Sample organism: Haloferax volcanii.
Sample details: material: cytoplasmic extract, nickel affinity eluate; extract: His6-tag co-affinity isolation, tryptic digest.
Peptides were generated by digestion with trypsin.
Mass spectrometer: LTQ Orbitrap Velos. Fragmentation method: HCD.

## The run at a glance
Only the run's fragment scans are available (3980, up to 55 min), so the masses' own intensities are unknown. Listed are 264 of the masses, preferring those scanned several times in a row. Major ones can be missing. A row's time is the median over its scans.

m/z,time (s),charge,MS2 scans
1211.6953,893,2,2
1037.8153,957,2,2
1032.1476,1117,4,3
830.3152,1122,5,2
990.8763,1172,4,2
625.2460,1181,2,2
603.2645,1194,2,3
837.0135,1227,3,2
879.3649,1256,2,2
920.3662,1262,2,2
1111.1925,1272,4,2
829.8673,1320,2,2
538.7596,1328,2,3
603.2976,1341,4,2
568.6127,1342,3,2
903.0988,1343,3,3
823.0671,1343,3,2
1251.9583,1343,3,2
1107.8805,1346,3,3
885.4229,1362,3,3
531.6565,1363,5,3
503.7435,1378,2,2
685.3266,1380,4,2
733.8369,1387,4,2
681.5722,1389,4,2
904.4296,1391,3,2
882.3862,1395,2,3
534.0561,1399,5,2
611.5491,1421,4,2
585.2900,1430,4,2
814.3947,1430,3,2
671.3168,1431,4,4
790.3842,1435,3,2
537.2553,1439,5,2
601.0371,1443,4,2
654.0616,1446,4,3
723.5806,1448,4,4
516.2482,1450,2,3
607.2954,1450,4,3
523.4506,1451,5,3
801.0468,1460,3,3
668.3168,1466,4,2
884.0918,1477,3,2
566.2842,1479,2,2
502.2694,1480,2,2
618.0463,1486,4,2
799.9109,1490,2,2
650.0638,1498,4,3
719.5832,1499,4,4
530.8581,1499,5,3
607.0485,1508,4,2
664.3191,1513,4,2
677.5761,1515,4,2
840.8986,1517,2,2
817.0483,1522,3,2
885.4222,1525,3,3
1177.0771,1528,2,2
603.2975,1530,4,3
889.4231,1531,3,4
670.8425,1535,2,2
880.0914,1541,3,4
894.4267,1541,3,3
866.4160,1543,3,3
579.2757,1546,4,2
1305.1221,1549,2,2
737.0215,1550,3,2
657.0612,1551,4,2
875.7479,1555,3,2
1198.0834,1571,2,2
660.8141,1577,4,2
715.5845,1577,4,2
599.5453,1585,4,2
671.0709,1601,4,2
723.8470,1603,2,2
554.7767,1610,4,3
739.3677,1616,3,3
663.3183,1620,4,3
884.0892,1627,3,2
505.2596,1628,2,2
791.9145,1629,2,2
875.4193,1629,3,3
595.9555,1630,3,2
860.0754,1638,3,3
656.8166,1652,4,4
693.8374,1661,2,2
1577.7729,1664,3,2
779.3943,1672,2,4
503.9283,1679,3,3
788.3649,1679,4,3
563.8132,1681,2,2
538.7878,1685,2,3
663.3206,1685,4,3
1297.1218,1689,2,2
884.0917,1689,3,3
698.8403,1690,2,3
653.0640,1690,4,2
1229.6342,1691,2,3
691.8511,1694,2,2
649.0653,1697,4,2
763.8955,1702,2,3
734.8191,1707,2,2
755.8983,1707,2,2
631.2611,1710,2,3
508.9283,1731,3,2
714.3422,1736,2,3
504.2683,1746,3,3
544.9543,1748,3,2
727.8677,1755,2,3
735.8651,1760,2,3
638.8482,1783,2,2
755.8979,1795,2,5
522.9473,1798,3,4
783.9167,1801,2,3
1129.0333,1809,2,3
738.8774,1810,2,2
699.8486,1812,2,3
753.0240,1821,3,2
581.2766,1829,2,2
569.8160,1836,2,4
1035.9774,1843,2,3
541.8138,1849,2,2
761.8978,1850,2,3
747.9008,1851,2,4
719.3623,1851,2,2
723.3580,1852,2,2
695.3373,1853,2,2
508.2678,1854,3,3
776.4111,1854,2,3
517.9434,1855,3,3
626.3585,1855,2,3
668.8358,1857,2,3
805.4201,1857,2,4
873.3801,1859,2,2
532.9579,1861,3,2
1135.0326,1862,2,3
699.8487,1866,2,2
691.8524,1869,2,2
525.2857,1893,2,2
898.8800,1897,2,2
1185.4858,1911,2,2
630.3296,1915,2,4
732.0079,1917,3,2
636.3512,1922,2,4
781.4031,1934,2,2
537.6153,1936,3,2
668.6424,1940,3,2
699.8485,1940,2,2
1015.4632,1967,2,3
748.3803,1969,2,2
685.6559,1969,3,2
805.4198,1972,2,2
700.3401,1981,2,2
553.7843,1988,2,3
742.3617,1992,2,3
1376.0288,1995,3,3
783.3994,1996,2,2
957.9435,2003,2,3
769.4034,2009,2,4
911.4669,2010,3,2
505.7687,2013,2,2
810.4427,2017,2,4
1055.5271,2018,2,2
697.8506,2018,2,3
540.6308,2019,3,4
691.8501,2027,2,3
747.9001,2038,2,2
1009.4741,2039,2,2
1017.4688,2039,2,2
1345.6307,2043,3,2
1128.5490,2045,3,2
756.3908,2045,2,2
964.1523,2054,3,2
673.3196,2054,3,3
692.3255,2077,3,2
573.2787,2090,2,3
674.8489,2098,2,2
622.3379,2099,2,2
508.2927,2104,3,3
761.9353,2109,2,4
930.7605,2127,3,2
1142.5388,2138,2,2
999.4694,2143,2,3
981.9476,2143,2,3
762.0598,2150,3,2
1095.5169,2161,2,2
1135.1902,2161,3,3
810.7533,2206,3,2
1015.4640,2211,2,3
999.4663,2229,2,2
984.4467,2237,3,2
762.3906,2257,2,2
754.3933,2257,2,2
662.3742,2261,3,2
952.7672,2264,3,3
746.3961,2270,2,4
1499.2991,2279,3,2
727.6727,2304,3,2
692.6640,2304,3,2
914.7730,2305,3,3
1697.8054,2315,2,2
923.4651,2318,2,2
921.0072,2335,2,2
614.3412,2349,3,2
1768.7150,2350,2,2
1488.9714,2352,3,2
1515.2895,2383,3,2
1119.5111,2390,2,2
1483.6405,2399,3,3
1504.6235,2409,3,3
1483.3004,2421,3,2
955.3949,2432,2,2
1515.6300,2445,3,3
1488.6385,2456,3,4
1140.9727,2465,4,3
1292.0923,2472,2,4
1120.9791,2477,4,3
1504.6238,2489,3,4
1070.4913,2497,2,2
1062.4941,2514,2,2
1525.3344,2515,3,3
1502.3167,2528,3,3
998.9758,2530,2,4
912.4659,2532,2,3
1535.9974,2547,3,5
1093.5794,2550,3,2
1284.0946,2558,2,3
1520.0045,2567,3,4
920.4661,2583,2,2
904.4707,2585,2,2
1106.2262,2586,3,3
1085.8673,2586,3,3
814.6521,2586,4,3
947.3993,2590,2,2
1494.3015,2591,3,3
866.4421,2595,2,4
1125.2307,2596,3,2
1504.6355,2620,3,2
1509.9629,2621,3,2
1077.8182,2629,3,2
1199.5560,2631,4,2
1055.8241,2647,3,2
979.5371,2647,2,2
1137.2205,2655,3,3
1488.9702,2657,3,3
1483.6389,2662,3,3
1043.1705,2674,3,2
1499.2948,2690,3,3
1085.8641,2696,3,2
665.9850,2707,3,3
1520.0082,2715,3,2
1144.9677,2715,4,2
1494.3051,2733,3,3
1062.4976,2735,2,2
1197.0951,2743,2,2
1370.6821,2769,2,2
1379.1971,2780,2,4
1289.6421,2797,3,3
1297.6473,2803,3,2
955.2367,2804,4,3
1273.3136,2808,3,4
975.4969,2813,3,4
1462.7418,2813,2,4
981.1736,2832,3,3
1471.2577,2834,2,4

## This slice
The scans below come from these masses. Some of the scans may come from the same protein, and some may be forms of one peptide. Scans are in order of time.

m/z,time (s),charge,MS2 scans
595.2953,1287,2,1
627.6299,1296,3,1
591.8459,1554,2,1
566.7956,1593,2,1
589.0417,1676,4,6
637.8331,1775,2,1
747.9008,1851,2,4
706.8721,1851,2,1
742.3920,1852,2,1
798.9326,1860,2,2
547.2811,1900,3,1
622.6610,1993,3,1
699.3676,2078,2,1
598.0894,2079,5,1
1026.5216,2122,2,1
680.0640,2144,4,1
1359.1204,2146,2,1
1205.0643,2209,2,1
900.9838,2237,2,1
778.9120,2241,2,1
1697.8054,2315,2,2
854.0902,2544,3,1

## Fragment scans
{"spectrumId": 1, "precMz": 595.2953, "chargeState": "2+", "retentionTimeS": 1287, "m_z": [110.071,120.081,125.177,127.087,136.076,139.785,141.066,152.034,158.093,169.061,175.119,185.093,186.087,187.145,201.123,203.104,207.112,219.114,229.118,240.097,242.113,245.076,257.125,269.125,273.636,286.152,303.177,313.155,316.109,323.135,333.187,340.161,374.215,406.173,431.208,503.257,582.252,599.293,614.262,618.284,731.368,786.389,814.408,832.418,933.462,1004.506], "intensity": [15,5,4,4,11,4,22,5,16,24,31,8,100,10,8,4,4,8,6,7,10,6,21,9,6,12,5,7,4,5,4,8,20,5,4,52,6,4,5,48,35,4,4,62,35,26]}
Peptide call: ANATTLDEAQR (confidence 0.99)
Source protein: DUF3209 family protein (GOC85_11635, A0A8T5C829)
Peak identities:
175.119: y1 +R
303.177: y2 +Q
374.215: y3 +A
503.257: y4 +E
618.284: y5 +D
731.368: y6 +L
832.418: y7 +T
933.462: y8 +T
1004.506: y9 +A
186.087: b2 +AN
257.125: b3 +A
286.152: y2-NH3
814.408: y7-H2O
169.061: b2-NH3
240.097: b3-NH3
340.161: b4-H2O
158.093: a2
185.093: internal TT-H2O
201.123: internal LD-CO
203.104: internal TT
229.118: internal LD
245.076: internal DE

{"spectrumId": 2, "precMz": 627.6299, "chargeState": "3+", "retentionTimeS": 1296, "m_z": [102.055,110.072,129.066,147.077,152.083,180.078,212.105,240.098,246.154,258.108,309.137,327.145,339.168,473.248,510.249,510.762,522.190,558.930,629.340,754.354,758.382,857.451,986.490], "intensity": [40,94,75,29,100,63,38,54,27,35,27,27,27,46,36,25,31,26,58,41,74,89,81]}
Peptide call: EQVQGESHEVEGVSPNR (confidence 0.90)
Source protein: Elongation factor 2 (fusA, A0A558GC71)
Peak identities:
473.248: y4
629.340: y6 +GV
758.382: y7 +E
857.451: y8 +V
986.490: y9 +E
258.108: b2 +EQ
240.098: b2-H2O
339.168: b3-H2O
102.055: a1
212.105: internal PN
110.072: H immonium

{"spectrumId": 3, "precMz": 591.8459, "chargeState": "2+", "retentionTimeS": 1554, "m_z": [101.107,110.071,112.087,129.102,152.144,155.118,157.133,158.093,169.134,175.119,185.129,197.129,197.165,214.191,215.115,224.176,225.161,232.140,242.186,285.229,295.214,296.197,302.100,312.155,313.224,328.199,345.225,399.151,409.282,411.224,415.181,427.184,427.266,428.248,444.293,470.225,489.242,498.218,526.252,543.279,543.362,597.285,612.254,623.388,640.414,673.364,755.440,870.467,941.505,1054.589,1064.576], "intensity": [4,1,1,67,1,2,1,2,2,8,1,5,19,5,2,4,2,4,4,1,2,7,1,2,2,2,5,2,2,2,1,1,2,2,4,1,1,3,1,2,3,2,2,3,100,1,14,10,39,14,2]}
Peptide call: KLDEIAPAGLR (confidence 0.75)
Source protein: Aspartate aminotransferase family protein (JK351_02145, A0A8T5CWK1), if the peptide is right
Peak identities:
175.119: y1 +R
345.225: y3 +GL
941.505: y9
1054.589: y10 +L
242.186: b2 +KL
158.093: y1-NH3
328.199: y3-NH3
224.176: b2-H2O
225.161: b2-NH3
411.224: b8-NH3²⁺
101.107: a1
214.191: a2
112.087: R-NH3 immonium

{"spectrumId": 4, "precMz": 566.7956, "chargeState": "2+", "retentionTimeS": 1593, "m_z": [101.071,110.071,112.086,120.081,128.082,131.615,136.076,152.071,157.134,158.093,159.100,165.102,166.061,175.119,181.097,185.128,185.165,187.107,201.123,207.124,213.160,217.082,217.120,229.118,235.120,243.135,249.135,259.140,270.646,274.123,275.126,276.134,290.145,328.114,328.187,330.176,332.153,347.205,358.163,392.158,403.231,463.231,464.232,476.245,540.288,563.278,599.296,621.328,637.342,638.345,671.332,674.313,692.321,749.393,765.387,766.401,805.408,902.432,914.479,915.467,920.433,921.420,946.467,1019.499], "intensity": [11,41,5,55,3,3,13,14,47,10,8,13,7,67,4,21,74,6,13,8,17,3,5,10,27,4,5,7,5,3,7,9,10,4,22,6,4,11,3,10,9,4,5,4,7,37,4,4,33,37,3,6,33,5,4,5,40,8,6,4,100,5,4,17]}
Peptide call: LVDLESEATR (confidence 0.99)
Source protein: DUF3209 family protein (GOC85_11635, A0A8T5C829)
Peak identities:
175.119: y1 +R
347.205: y3 +AT
476.245: y4 +E
563.278: y5 +S
692.321: y6 +E
805.408: y7 +L
920.433: y8 +D
1019.499: y9 +V
213.160: b2 +LV
328.187: b3 +D
158.093: y1-NH3
259.140: y2-NH3
330.176: y3-NH3
674.313: y6-H2O
185.165: a2
201.123: internal DL-CO
217.082: internal ES
229.118: internal DL
243.135: internal LE
358.163: internal DLE
112.086: R-NH3 immonium

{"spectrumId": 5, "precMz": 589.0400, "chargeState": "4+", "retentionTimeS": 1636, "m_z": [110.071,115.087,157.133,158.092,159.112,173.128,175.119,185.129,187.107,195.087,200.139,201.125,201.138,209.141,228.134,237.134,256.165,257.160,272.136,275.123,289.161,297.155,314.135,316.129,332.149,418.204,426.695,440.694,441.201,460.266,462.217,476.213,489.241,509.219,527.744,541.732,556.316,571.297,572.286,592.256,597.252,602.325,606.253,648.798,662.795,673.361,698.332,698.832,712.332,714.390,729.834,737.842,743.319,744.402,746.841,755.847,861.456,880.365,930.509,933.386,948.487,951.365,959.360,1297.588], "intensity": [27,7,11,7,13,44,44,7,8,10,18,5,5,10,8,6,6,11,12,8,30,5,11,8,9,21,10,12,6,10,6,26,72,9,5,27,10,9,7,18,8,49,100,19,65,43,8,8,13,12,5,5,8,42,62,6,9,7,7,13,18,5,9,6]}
Peptide call: unknown

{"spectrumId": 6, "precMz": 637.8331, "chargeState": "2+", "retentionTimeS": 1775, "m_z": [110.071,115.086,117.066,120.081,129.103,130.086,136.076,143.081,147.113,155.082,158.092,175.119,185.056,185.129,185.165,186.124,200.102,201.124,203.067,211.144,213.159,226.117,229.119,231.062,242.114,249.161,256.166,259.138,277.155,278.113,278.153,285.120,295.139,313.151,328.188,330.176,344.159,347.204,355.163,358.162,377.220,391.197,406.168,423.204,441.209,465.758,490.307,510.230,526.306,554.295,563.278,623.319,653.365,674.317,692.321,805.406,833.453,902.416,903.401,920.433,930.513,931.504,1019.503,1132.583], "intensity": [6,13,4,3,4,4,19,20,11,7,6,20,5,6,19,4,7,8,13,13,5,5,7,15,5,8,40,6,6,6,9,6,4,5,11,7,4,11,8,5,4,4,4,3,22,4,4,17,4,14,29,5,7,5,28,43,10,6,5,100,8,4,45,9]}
Compared with scan 4, the neutral mass is about 142.07 Da heavier. Recurring here: that scan's y1, y3, y5, y6, y7, y8 and y9.
Peptide call: AALVDLESEATR (confidence 0.99)
Source protein: DUF3209 family protein (GOC85_11635, A0A8T5C829)
Peak identities:
175.119: y1 +R
347.204: y3 +AT
563.278: y5 +SE
692.321: y6 +E
805.406: y7 +L
920.433: y8 +D
1019.503: y9 +V
1132.583: y10 +L
143.081: b2 +AA
256.166: b3 +L
158.092: y1-NH3
259.138: y2-NH3
330.176: y3-NH3
674.317: y6-H2O
902.416: y8-H2O
903.401: y8-NH3
115.086: a2
185.129: internal AL
185.165: internal LV-CO
201.124: internal DL-CO
213.159: internal LV
229.119: internal DL
328.188: internal LVD
358.162: internal DLE

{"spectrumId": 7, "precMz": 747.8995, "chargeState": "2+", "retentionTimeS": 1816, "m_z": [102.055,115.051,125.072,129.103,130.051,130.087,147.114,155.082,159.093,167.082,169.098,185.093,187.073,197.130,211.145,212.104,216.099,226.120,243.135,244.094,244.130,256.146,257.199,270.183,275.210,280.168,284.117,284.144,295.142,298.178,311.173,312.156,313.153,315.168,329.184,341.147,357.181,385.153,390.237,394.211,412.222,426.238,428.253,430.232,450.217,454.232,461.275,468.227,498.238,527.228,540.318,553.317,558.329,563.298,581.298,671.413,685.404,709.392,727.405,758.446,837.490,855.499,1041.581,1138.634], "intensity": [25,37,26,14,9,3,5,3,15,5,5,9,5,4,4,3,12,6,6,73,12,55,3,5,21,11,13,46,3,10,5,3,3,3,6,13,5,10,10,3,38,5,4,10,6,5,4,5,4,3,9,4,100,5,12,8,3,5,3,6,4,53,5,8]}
Peptide call: unassigned

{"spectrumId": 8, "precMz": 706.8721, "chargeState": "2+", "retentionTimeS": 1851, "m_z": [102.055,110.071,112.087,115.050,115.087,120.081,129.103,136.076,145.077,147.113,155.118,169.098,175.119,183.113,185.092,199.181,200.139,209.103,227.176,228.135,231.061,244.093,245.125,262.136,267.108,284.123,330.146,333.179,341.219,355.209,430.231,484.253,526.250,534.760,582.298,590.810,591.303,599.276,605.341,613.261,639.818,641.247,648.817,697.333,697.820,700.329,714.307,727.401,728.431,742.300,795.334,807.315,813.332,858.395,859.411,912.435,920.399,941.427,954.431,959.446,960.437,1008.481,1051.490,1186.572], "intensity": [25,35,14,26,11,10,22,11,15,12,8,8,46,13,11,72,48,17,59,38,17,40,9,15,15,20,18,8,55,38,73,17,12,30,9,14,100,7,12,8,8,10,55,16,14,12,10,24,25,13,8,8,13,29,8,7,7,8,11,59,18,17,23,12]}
Peptide call: LLNITGTTDEHAK (confidence 0.99)
Source protein: DUF3209 family protein (GOC85_11635, A0A8T5C829)
Peak identities:
147.113: y1 +K
355.209: y3 +HA
484.253: y4 +E
599.276: y5 +D
700.329: y6 +T
858.395: y8 +GT
959.446: y9 +T
1186.572: y11 +NI
227.176: b2 +LL
341.219: b3 +N
129.103: y1-H2O
200.139: y2-H2O
941.427: y9-H2O
199.181: a2
102.055: E immonium
110.071: H immonium

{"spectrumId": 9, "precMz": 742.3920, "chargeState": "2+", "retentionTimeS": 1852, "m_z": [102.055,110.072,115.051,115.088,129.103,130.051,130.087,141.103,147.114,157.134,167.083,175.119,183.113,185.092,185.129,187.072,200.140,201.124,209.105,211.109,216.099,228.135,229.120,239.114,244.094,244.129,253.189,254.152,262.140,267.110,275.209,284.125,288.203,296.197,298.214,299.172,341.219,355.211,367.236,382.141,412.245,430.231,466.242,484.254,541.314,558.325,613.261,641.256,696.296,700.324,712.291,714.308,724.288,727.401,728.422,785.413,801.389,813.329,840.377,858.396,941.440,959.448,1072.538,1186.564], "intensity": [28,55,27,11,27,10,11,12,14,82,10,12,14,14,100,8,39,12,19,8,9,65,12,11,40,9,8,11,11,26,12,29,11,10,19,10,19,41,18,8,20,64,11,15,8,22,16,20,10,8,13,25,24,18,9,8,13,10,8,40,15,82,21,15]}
Relative to scan 8, the neutral mass is about 71.04 Da heavier. Recurring here: that scan's y1, y3, y4, y6, y8, y9 and y11. Moved by the same mass: scan 8's b2 to 298.214 (b3 here).
Peptide call: ALLNITGTTDEHAK (confidence 0.99)
Source protein: DUF3209 family protein (GOC85_11635, A0A8T5C829)
Peak identities:
147.114: y1 +K
355.211: y3 +HA
484.254: y4 +E
700.324: y6 +TD
801.389: y7 +T
858.396: y8 +G
959.448: y9 +T
1072.538: y10 +I
1186.564: y11 +N
185.129: b2 +AL
298.214: b3 +L
129.103: y1-H2O
130.087: y1-NH3
200.140: y2-H2O
201.124: y2-NH3
466.242: y4-H2O
840.377: y8-H2O
941.440: y9-H2O
157.134: a2
209.105: internal HA
228.135: internal LN
239.114: internal EH-CO
267.110: internal EH
341.219: internal LLN
382.141: internal DEH
102.055: E immonium
110.072: H immonium

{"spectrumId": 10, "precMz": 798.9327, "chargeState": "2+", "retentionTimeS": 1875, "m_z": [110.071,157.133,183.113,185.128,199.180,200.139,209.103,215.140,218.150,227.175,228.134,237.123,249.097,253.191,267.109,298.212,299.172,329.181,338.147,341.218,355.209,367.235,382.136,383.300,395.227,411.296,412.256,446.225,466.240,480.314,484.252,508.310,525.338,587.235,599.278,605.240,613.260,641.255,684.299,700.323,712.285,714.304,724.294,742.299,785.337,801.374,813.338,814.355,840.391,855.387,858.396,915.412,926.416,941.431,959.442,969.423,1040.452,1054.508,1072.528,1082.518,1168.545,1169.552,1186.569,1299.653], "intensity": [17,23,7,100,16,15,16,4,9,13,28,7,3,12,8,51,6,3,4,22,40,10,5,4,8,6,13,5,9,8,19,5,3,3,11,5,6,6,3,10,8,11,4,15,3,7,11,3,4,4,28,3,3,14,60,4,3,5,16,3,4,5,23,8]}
Against scan 9, the neutral mass is about 113.08 Da heavier. Recurring here: that scan's y3, y4, y6, y7, y8, y9, y10 and y11. Shifted by that mass: scan 9's b2 to 298.212 (b3 here), b3 to 411.296 (b4 here).
Peptide call: LALLNITGTTDEHAK (confidence 0.99)
Source protein: DUF3209 family protein (GOC85_11635, A0A8T5C829)
Peak identities:
218.150: y2 +AK
355.209: y3 +H
484.252: y4 +E
599.278: y5 +D
700.323: y6 +T
801.374: y7 +T
858.396: y8 +G
959.442: y9 +T
1072.528: y10 +I
1186.569: y11 +N
1299.653: y12 +L
185.128: b2 +LA
298.212: b3 +L
411.296: b4 +L
525.338: b5 +N
200.139: y2-H2O
466.240: y4-H2O
840.391: y8-H2O
941.431: y9-H2O
1054.508: y10-H2O
1169.552: y11-NH3
508.310: b5-NH3
157.133: a2
383.300: a4
199.180: internal LL-CO
209.103: internal HA
215.140: internal IT
227.175: internal LL
228.134: internal LN
249.097: internal EH-H2O
267.109: internal EH
329.181: internal NIT
338.147: internal EHA
341.218: internal LLN
382.136: internal DEH
412.256: internal ALLN
110.071: H immonium

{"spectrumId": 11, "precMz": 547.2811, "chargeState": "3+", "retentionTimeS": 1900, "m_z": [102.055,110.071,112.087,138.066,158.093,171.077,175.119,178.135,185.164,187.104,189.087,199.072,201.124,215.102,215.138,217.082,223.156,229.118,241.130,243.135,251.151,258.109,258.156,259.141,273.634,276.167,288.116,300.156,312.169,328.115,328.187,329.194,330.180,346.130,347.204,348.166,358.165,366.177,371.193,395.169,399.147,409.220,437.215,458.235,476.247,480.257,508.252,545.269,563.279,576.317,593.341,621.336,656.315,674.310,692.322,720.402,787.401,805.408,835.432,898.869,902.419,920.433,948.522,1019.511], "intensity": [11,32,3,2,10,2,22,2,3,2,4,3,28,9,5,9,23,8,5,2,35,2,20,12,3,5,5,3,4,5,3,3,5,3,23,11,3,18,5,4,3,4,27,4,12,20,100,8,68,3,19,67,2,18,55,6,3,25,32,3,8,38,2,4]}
Against scan 6, the neutral mass is about 365.17 Da heavier. Recurring here: scan 6's y1, y3, y5, y6, y7, y8 and y9. Shifted by that mass: that scan's b2 to 508.252 (b5 here), b3 to 621.336 (b6 here).
Peptide call: HLDAALVDLESEATR (confidence 0.99)
Source protein: DUF3209 family protein (GOC85_11635, A0A8T5C829)
Peak identities:
175.119: y1 +R
276.167: y2 +T
347.204: y3 +A
476.247: y4 +E
563.279: y5 +S
692.322: y6 +E
805.408: y7 +L
920.433: y8 +D
1019.511: y9 +V
251.151: b2 +HL
366.177: b3 +D
437.215: b4 +A
508.252: b5 +A
621.336: b6 +L
720.402: b7 +V
835.432: b8 +D
948.522: b9 +L
158.093: y1-NH3
258.156: y2-H2O
259.141: y2-NH3
329.194: y3-H2O
330.180: y3-NH3
458.235: y4-H2O
545.269: y5-H2O
674.310: y6-H2O
787.401: y7-H2O
902.419: y8-H2O
348.166: b3-H2O
223.156: a2
409.220: a4
480.257: a5
593.341: a6
189.087: internal ES-CO
199.072: internal ES-H2O
201.124: internal LD-CO
215.102: internal VD
215.138: internal LE-CO
217.082: internal ES
229.118: internal LD
243.135: internal LE
258.109: internal DAA
300.156: internal LDA
328.187: internal LVD
371.193: internal LDAA
102.055: E immonium
110.071: H immonium
112.087: R-NH3 immonium

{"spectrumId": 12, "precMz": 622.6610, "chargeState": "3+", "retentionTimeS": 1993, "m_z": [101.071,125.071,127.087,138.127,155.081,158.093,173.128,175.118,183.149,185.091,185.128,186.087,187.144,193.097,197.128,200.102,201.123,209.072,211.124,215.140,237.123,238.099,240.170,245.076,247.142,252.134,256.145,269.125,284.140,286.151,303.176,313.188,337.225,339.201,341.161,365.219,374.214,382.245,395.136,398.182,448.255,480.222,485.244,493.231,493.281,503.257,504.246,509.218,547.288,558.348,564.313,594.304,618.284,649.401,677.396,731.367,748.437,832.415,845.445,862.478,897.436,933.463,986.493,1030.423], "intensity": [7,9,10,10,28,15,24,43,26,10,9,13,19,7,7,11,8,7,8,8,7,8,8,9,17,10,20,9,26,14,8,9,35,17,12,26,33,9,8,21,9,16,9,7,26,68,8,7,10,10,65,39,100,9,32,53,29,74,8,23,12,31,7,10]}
Relative to scan 1, this peptide measures about 676.39 Da heavier. Recurring here: scan 1's y1, y2, y3, y4, y5, y6, y7 and y8. Shifted by that mass: scan 1's b2 to 862.478 (b9 here).
Peptide call: PGPIQALANATTLDEAQR (confidence 0.99)
Source protein: DUF3209 family protein (GOC85_11635, A0A8T5C829)
Peak identities:
175.118: y1 +R
303.176: y2 +Q
374.214: y3 +A
503.257: y4 +E
618.284: y5 +D
731.367: y6 +L
832.415: y7 +T
933.463: y8 +T
155.081: b2 +PG
252.134: b3 +P
365.219: b4 +I
493.281: b5 +Q
564.313: b6 +A
677.396: b7 +L
748.437: b8 +A
862.478: b9 +N
158.093: y1-NH3
286.151: y2-NH3
485.244: y4-H2O
986.493: y9-H2O
547.288: b6-NH3
845.445: b9-NH3
127.087: a2
337.225: a4
649.401: a7
185.128: internal AL
186.087: internal AN
187.144: internal TL-CO
197.128: internal TL-H2O
200.102: internal QA
215.140: internal TL
245.076: internal DE
313.188: internal IQA
339.201: internal PIQ
101.071: Q immonium

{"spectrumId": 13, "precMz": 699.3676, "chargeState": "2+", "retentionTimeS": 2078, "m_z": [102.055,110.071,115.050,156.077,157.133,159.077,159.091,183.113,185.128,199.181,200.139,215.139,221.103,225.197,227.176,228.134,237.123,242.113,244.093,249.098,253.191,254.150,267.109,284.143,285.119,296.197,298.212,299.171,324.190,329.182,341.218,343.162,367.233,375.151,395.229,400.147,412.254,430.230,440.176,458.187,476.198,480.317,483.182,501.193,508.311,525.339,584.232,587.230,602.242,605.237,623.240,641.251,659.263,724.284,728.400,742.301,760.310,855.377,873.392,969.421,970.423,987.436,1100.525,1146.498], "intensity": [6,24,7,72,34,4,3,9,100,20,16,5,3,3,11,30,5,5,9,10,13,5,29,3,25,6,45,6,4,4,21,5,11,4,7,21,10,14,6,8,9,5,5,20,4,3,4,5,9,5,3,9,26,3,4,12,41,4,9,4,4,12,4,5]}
Relative to scan 10, the neutral mass is about 199.13 Da lighter. Recurring here: that scan's b2, b3 and b5. Shifted by that mass: that scan's y3 to 156.077 (y1 here), y4 to 285.119 (y2 here), y5 to 400.147 (y3 here), y6 to 501.193 (y4 here), y7 to 602.242 (y5 here).
Peptide call: LALLNITGTTDEH (confidence 0.99)
Source protein: DUF3209 family protein (GOC85_11635, A0A8T5C829)
Peak identities:
156.077: y1 +H
285.119: y2 +E
400.147: y3 +D
501.193: y4 +T
602.242: y5 +T
659.263: y6 +G
760.310: y7 +T
873.392: y8 +I
987.436: y9 +N
1100.525: y10 +L
185.128: b2 +LA
298.212: b3 +L
525.339: b5 +LN
267.109: y2-H2O
483.182: y4-H2O
584.232: y5-H2O
641.251: y6-H2O
742.301: y7-H2O
855.377: y8-H2O
969.421: y9-H2O
508.311: b5-NH3
157.133: a2
159.077: internal TG
199.181: internal LL-CO
200.139: internal LN-CO
215.139: internal IT
227.176: internal LL
228.134: internal LN
329.182: internal NIT
341.218: internal LLN
375.151: internal GTTD
412.254: internal ALLN
102.055: E immonium
110.071: H immonium
970.423: y9-H2O+i

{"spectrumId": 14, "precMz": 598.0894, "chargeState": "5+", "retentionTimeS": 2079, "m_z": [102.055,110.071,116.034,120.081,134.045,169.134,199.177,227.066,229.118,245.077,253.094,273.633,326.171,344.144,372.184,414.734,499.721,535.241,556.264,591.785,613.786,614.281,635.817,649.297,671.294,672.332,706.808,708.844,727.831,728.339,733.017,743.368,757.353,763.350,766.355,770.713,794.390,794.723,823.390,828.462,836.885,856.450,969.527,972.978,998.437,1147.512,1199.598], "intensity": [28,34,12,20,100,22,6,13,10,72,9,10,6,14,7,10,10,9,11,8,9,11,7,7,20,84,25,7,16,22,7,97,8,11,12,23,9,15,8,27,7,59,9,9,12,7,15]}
Peptide call: LREGTDALLDDLGEAHHTLHDAFPVED (confidence 0.90)
Source protein: DUF3209 family protein (GOC85_11635, A0A8T5C829)
Peak identities:
134.045: y1 +D
672.332: b6
743.368: b7 +A
372.184: b7²⁺
856.450: b8 +L
969.527: b9 +L
1199.598: b11 +DD
972.978: b18²⁺
770.713: b21³⁺ +LHD
794.390: b22³⁺ +A
116.034: y1-H2O
245.077: y2-H2O
344.144: y3-H2O
591.785: b11-NH3²⁺
828.462: a8
229.118: internal LD
253.094: internal HD
326.171: internal PVE
102.055: E immonium
110.071: H immonium
120.081: F immonium
794.723: b22³⁺+i

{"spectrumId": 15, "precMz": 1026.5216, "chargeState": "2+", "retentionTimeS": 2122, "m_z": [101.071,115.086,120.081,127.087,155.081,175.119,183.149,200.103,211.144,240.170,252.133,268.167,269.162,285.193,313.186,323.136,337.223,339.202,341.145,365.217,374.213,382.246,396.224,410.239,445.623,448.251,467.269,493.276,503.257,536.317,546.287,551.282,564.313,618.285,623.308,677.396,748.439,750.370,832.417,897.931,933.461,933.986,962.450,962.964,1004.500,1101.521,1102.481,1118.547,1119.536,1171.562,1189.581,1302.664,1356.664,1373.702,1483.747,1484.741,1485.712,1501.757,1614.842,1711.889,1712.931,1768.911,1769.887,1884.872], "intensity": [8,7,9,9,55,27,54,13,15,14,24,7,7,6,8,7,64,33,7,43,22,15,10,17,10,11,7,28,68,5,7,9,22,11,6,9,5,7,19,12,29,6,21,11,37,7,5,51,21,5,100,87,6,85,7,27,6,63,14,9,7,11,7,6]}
Against scan 12, the neutral mass is about 186.07 Da heavier. Shared peaks include that scan's y1, y3, y4, y5, y7 and y8. Moved by the same mass: that scan's b2 to 341.145 (b4 here), b4 to 551.282 (b6 here), b6 to 750.370 (b8 here).
Peptide call: ADPGPIQALANATTLDEAQR (confidence 0.99)
Source protein: DUF3209 family protein (GOC85_11635, A0A8T5C829)
Peak identities:
175.119: y1 +R
374.213: y3 +AQ
503.257: y4 +E
618.285: y5 +D
832.417: y7 +TL
933.461: y8 +T
1004.500: y9 +A
1118.547: y10 +N
1189.581: y11 +A
1302.664: y12 +L
1373.702: y13 +A
1501.757: y14 +Q
1614.842: y15 +I
1711.889: y16 +P
1768.911: y17 +G
341.145: b4
551.282: b6 +PI
750.370: b8 +QA
1101.521: y10-NH3
1171.562: y11-H2O
1356.664: y13-NH3
1483.747: y14-H2O
1484.741: y14-NH3
323.136: b4-H2O
127.087: internal PG-CO
155.081: internal PG
183.149: internal PI-CO
200.103: internal QA
211.144: internal PI
252.133: internal PGP
268.167: internal GPI
313.186: internal IQA
339.202: internal PIQ
365.217: internal PGPI
396.224: internal GPIQ
410.239: internal PIQA
493.276: internal PGPIQ
564.313: internal PGPIQA
101.071: Q immonium

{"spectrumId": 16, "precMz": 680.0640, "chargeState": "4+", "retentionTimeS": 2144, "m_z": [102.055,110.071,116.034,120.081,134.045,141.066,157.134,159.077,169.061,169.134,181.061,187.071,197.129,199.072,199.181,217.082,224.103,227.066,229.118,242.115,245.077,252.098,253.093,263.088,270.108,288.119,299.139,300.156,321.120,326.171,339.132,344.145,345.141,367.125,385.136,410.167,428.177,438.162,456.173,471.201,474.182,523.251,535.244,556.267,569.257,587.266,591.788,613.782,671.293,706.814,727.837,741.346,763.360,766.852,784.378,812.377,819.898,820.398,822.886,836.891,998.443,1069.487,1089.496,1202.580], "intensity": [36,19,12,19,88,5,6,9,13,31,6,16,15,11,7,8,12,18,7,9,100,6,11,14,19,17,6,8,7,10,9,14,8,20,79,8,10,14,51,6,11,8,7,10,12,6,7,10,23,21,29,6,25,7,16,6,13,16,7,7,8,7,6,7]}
Compared with scan 14, this peptide measures about 269.18 Da lighter. Shared peaks include scan 14's y1. Moved by the same mass: that scan's b7 to 474.182 (b5 here), b8 to 587.266 (b6 here).
Peptide call: EGTDALLDDLGEAHHTLHDAFPVED (confidence 0.90)
Source protein: DUF3209 family protein (GOC85_11635, A0A8T5C829)
Peak identities:
134.045: y1 +D
263.088: y2 +E
187.071: b2 +EG
288.119: b3 +T
474.182: b5 +DA
587.266: b6 +L
116.034: y1-H2O
245.077: y2-H2O
344.145: y3-H2O
169.061: b2-H2O
270.108: b3-H2O
385.136: b4-H2O
456.173: b5-H2O
569.257: b6-H2O
102.055: a1
159.077: a2
169.134: internal PV-CO
197.129: internal PV
199.072: internal TD-H2O
217.082: internal TD
229.118: internal LD
253.093: internal HD
300.156: internal DAL
326.171: internal PVE
345.141: internal GTDA
471.201: internal HDAF
110.071: H immonium
120.081: F immonium

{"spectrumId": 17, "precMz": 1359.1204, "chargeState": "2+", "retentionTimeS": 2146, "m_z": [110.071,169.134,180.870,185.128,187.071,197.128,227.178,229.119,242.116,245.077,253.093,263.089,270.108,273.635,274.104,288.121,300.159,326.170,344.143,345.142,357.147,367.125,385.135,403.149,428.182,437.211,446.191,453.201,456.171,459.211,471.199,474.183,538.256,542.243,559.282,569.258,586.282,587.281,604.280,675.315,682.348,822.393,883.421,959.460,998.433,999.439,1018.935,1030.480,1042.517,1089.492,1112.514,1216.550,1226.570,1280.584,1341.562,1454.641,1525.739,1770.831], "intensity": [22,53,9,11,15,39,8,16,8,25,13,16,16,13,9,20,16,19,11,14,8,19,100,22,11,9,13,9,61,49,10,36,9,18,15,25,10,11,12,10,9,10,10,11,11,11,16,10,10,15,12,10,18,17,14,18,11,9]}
Same neutral mass as scan 16, at another charge and at about the same time. Recurring here: scan 16's b2, b3, b5 and y2.
Peptide call: EGTDALLDDLGEAHHTLHDAFPVED (confidence 0.90)
Source protein: DUF3209 family protein (GOC85_11635, A0A8T5C829)
Peak identities:
263.089: y2 +ED
459.211: y4 +PV
1280.584: y11
187.071: b2 +EG
288.121: b3 +T
403.149: b4 +D
474.183: b5 +A
245.077: y2-H2O
344.143: y3-H2O
270.108: b3-H2O
385.135: b4-H2O
456.171: b5-H2O
569.258: b6-H2O
682.348: b7-H2O
1770.831: b17-H2O
446.191: a5
169.134: internal PV-CO
185.128: internal AL
197.128: internal PV
227.178: internal LL
229.119: internal LD
253.093: internal HD
274.104: internal GTD
300.159: internal DAL
326.170: internal PVE
345.142: internal GTDA
471.199: internal HDAF
110.071: H immonium

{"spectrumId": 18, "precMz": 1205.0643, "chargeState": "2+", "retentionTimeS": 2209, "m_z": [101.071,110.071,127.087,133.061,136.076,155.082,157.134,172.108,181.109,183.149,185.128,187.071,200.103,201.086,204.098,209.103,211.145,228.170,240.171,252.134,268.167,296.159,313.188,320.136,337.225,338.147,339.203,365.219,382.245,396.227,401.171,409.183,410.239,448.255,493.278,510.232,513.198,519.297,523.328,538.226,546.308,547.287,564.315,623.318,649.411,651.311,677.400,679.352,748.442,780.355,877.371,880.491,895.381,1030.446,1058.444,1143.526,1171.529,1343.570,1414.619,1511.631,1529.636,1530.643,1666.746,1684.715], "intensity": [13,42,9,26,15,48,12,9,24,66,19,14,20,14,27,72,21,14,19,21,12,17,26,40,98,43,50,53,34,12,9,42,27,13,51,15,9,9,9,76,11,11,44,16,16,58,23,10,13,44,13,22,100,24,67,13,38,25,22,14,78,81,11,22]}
Peptide call: HAEAELEDYLGDADPGPIQALAN (confidence 0.99)
Source protein: DUF3209 family protein (GOC85_11635, A0A8T5C829)
Peak identities:
133.061: y1 +N
204.098: y2 +A
880.491: y9
209.103: b2 +HA
338.147: b3 +E
409.183: b4 +A
538.226: b5 +E
651.311: b6 +L
780.355: b7 +E
895.381: b8 +D
1058.444: b9 +Y
1171.529: b10 +L
1343.570: b12 +GD
1414.619: b13 +A
1529.636: b14 +D
187.071: y2-NH3
320.136: b3-H2O
877.371: b8-H2O
1511.631: b14-H2O
181.109: a2
510.232: a5
623.318: a6
1030.446: a9
1143.526: a10
127.087: internal PG-CO
155.082: internal PG
157.134: internal AL-CO
172.108: internal QA-CO
183.149: internal PI-CO
185.128: internal AL
200.103: internal QA
201.086: internal AE
211.145: internal PI
252.134: internal PGP
268.167: internal GPI
313.188: internal IQA
339.203: internal PIQ
365.219: internal PGPI
396.227: internal GPIQ
401.171: internal AEAE
410.239: internal PIQA
493.278: internal PGPIQ
523.328: internal PIQAL
564.315: internal PGPIQA
101.071: Q immonium
110.071: H immonium
136.076: Y immonium
1530.643: b14+i

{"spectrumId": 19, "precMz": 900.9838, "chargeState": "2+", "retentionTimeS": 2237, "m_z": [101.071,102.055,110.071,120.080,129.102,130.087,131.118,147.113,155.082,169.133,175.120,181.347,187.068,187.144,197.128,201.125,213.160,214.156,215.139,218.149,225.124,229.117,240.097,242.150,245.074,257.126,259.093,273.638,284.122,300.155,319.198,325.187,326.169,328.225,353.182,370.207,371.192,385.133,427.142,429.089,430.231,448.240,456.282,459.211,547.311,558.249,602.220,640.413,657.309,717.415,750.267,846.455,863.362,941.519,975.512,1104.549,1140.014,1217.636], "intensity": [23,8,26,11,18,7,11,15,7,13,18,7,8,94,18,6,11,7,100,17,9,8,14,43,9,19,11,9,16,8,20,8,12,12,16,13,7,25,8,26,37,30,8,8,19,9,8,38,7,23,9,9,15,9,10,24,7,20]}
Peptide call: TLLQQLEEEGLVETAK (confidence 0.99)
Source protein: Small ribosomal subunit protein eS19 (rps19e, A0A558GF59)
Peak identities:
147.113: y1 +K
218.149: y2 +A
319.198: y3 +T
448.240: y4 +E
547.311: y5 +V
717.415: y7 +GL
846.455: y8 +E
975.512: y9 +E
1104.549: y10 +E
1217.636: y11 +L
215.139: b2 +TL
328.225: b3 +L
456.282: b4 +Q
129.102: y1-H2O
130.087: y1-NH3
201.125: y2-NH3
430.231: y4-H2O
197.128: b2-H2O
187.144: a2
213.160: internal LV
214.156: internal LQ-CO
229.117: internal VE
242.150: internal LQ
257.126: internal QQ
259.093: internal EE
300.155: internal EGL
353.182: internal QLE-H2O
370.207: internal LQQ
371.192: internal QLE
101.071: Q immonium
102.055: E immonium

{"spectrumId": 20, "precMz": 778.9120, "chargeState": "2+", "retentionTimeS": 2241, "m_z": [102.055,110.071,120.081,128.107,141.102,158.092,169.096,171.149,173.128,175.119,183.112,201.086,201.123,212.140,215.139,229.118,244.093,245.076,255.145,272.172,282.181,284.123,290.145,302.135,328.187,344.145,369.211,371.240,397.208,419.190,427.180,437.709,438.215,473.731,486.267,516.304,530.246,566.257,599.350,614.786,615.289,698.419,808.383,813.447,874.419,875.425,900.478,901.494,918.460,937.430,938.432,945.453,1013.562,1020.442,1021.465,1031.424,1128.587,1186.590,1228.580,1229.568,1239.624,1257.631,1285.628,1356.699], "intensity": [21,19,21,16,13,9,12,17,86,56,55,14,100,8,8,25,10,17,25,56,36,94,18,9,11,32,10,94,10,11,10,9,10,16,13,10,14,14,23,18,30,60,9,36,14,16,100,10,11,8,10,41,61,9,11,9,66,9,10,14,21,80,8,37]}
Peptide call: VTVEDLSDVLDVPR (confidence 0.99)
Source protein: Helix-turn-helix domain-containing protein (JK351_18535, A0A8T5C8S0)
Peak identities:
175.119: y1 +R
272.172: y2 +P
371.240: y3 +V
486.267: y4 +D
599.350: y5 +L
698.419: y6 +V
813.447: y7 +D
900.478: y8 +S
1013.562: y9 +L
1128.587: y10 +D
1257.631: y11 +E
1356.699: y12 +V
201.123: b2 +VT
1186.590: b11
158.092: y1-NH3
255.145: y2-NH3
1239.624: y11-H2O
183.112: b2-H2O
282.181: b3-H2O
173.128: a2
229.118: internal VE
245.076: internal ED
284.123: internal SDV-H2O
302.135: internal SDV
328.187: internal DVL
344.145: internal VED
102.055: E immonium

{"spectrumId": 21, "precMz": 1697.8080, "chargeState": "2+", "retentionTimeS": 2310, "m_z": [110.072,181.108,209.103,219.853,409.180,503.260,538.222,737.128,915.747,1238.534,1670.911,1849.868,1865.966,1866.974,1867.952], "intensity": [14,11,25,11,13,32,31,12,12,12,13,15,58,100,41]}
Compared with scan 18, this peptide measures about 985.49 Da heavier. Shared peaks include that scan's b2, b4 and b5. Shifted by that mass: that scan's y9 to 1865.966 (y18 here).
Peptide call: HAEAELEDYLGDADPGPIQALANATTLDEAQR (confidence 0.60)
Source protein: DUF3209 family protein (GOC85_11635, A0A8T5C829), if the peptide is right
Peak identities:
503.260: y4
1865.966: y18
209.103: b2 +HA
409.180: b4 +EA
538.222: b5 +E
181.108: a2
110.072: H immonium
1866.974: y18+i

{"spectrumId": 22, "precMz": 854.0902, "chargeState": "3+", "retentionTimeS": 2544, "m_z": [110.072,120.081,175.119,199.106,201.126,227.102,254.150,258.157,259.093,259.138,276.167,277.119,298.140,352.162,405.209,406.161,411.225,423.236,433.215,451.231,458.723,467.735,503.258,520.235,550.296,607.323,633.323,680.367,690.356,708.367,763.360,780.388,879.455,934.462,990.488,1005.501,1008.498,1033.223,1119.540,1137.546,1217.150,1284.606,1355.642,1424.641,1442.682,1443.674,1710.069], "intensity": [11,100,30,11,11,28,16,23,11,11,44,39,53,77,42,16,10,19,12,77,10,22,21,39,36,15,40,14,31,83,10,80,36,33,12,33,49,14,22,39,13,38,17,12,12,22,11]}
Peptide call: VDHVVGTPEALSAFEEVFLDETR (confidence 0.99)
Source protein: Helix-turn-helix domain-containing protein (JK351_18535, A0A8T5C8S0)
Peak identities:
175.119: y1 +R
276.167: y2 +T
405.209: y3 +E
520.235: y4 +D
633.323: y5 +L
780.388: y6 +F
879.455: y7 +V
1008.498: y8 +E
1137.546: y9 +E
1284.606: y10 +F
1355.642: y11 +A
1442.682: y12 +S
352.162: b3 +VDH
451.231: b4 +V
550.296: b5 +V
607.323: b6 +G
708.367: b7 +T
934.462: b9 +PE
467.735: b9²⁺
1005.501: b10 +A
503.258: b10²⁺
258.157: y2-H2O
259.138: y2-NH3
763.360: y6-NH3
990.488: y8-H2O
1119.540: y9-H2O
433.215: b4-H2O
690.356: b7-H2O
423.236: a4
199.106: internal TP
227.102: internal PE
259.093: internal EE
277.119: internal FE
298.140: internal PEA
406.161: internal FEE
411.225: internal PEAL
110.072: H immonium
120.081: F immonium

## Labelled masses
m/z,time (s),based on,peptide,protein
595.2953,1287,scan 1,ANATTLDEAQR,DUF3209 family protein (A0A8T5C829)
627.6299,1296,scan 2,EQVQGESHEVEGVSPNR,fusA
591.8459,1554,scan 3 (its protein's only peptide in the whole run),KLDEIAPAGLR (uncertain),"Aspartate aminotransferase family protein (A0A8T5CWK1), if the peptide is right (rests on one peptide)"
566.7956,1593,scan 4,LVDLESEATR,DUF3209 family protein (A0A8T5C829)
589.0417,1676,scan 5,unknown,-
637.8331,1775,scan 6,AALVDLESEATR,DUF3209 family protein (A0A8T5C829)
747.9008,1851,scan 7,unknown,-
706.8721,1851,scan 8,LLNITGTTDEHAK,DUF3209 family protein (A0A8T5C829)
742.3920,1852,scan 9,ALLNITGTTDEHAK,DUF3209 family protein (A0A8T5C829)
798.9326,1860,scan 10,LALLNITGTTDEHAK,DUF3209 family protein (A0A8T5C829)
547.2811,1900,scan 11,HLDAALVDLESEATR,DUF3209 family protein (A0A8T5C829)
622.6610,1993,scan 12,PGPIQALANATTLDEAQR,DUF3209 family protein (A0A8T5C829)
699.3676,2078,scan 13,LALLNITGTTDEH,DUF3209 family protein (A0A8T5C829)
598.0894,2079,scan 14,LREGTDALLDDLGEAHHTLHDAFPVED,DUF3209 family protein (A0A8T5C829)
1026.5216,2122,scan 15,ADPGPIQALANATTLDEAQR,DUF3209 family protein (A0A8T5C829)
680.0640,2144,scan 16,EGTDALLDDLGEAHHTLHDAFPVED,DUF3209 family protein (A0A8T5C829)
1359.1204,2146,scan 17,EGTDALLDDLGEAHHTLHDAFPVED,DUF3209 family protein (A0A8T5C829)
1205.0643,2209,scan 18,HAEAELEDYLGDADPGPIQALAN,DUF3209 family protein (A0A8T5C829)
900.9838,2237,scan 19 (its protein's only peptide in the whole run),TLLQQLEEEGLVETAK,rps19e (rests on one peptide)
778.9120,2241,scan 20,VTVEDLSDVLDVPR,Helix-turn-helix domain-containing protein (A0A8T5C8S0)
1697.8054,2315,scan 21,HAEAELEDYLGDADPGPIQALANATTLDEAQR (uncertain),"DUF3209 family protein (A0A8T5C829), if the peptide is right"
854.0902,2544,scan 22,VDHVVGTPEALSAFEEVFLDETR,Helix-turn-helix domain-containing protein (A0A8T5C8S0)

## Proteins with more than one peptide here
- Scans 1, 4, 6, 8, 9, 10, 11, 12, 13, 14, 15, 16, 17 and 18: 13 peptides of DUF3209 family protein (GOC85_11635, A0A8T5C829). These scans cover residues 11-25, 27-73 and 101-127 of its 127 residues. Scan 21 may belong here too.
- Scans 20 and 22: 2 peptides of Helix-turn-helix domain-containing protein (JK351_18535, A0A8T5C8S0). These scans cover residues 44-66 and 203-216 of its 239 residues.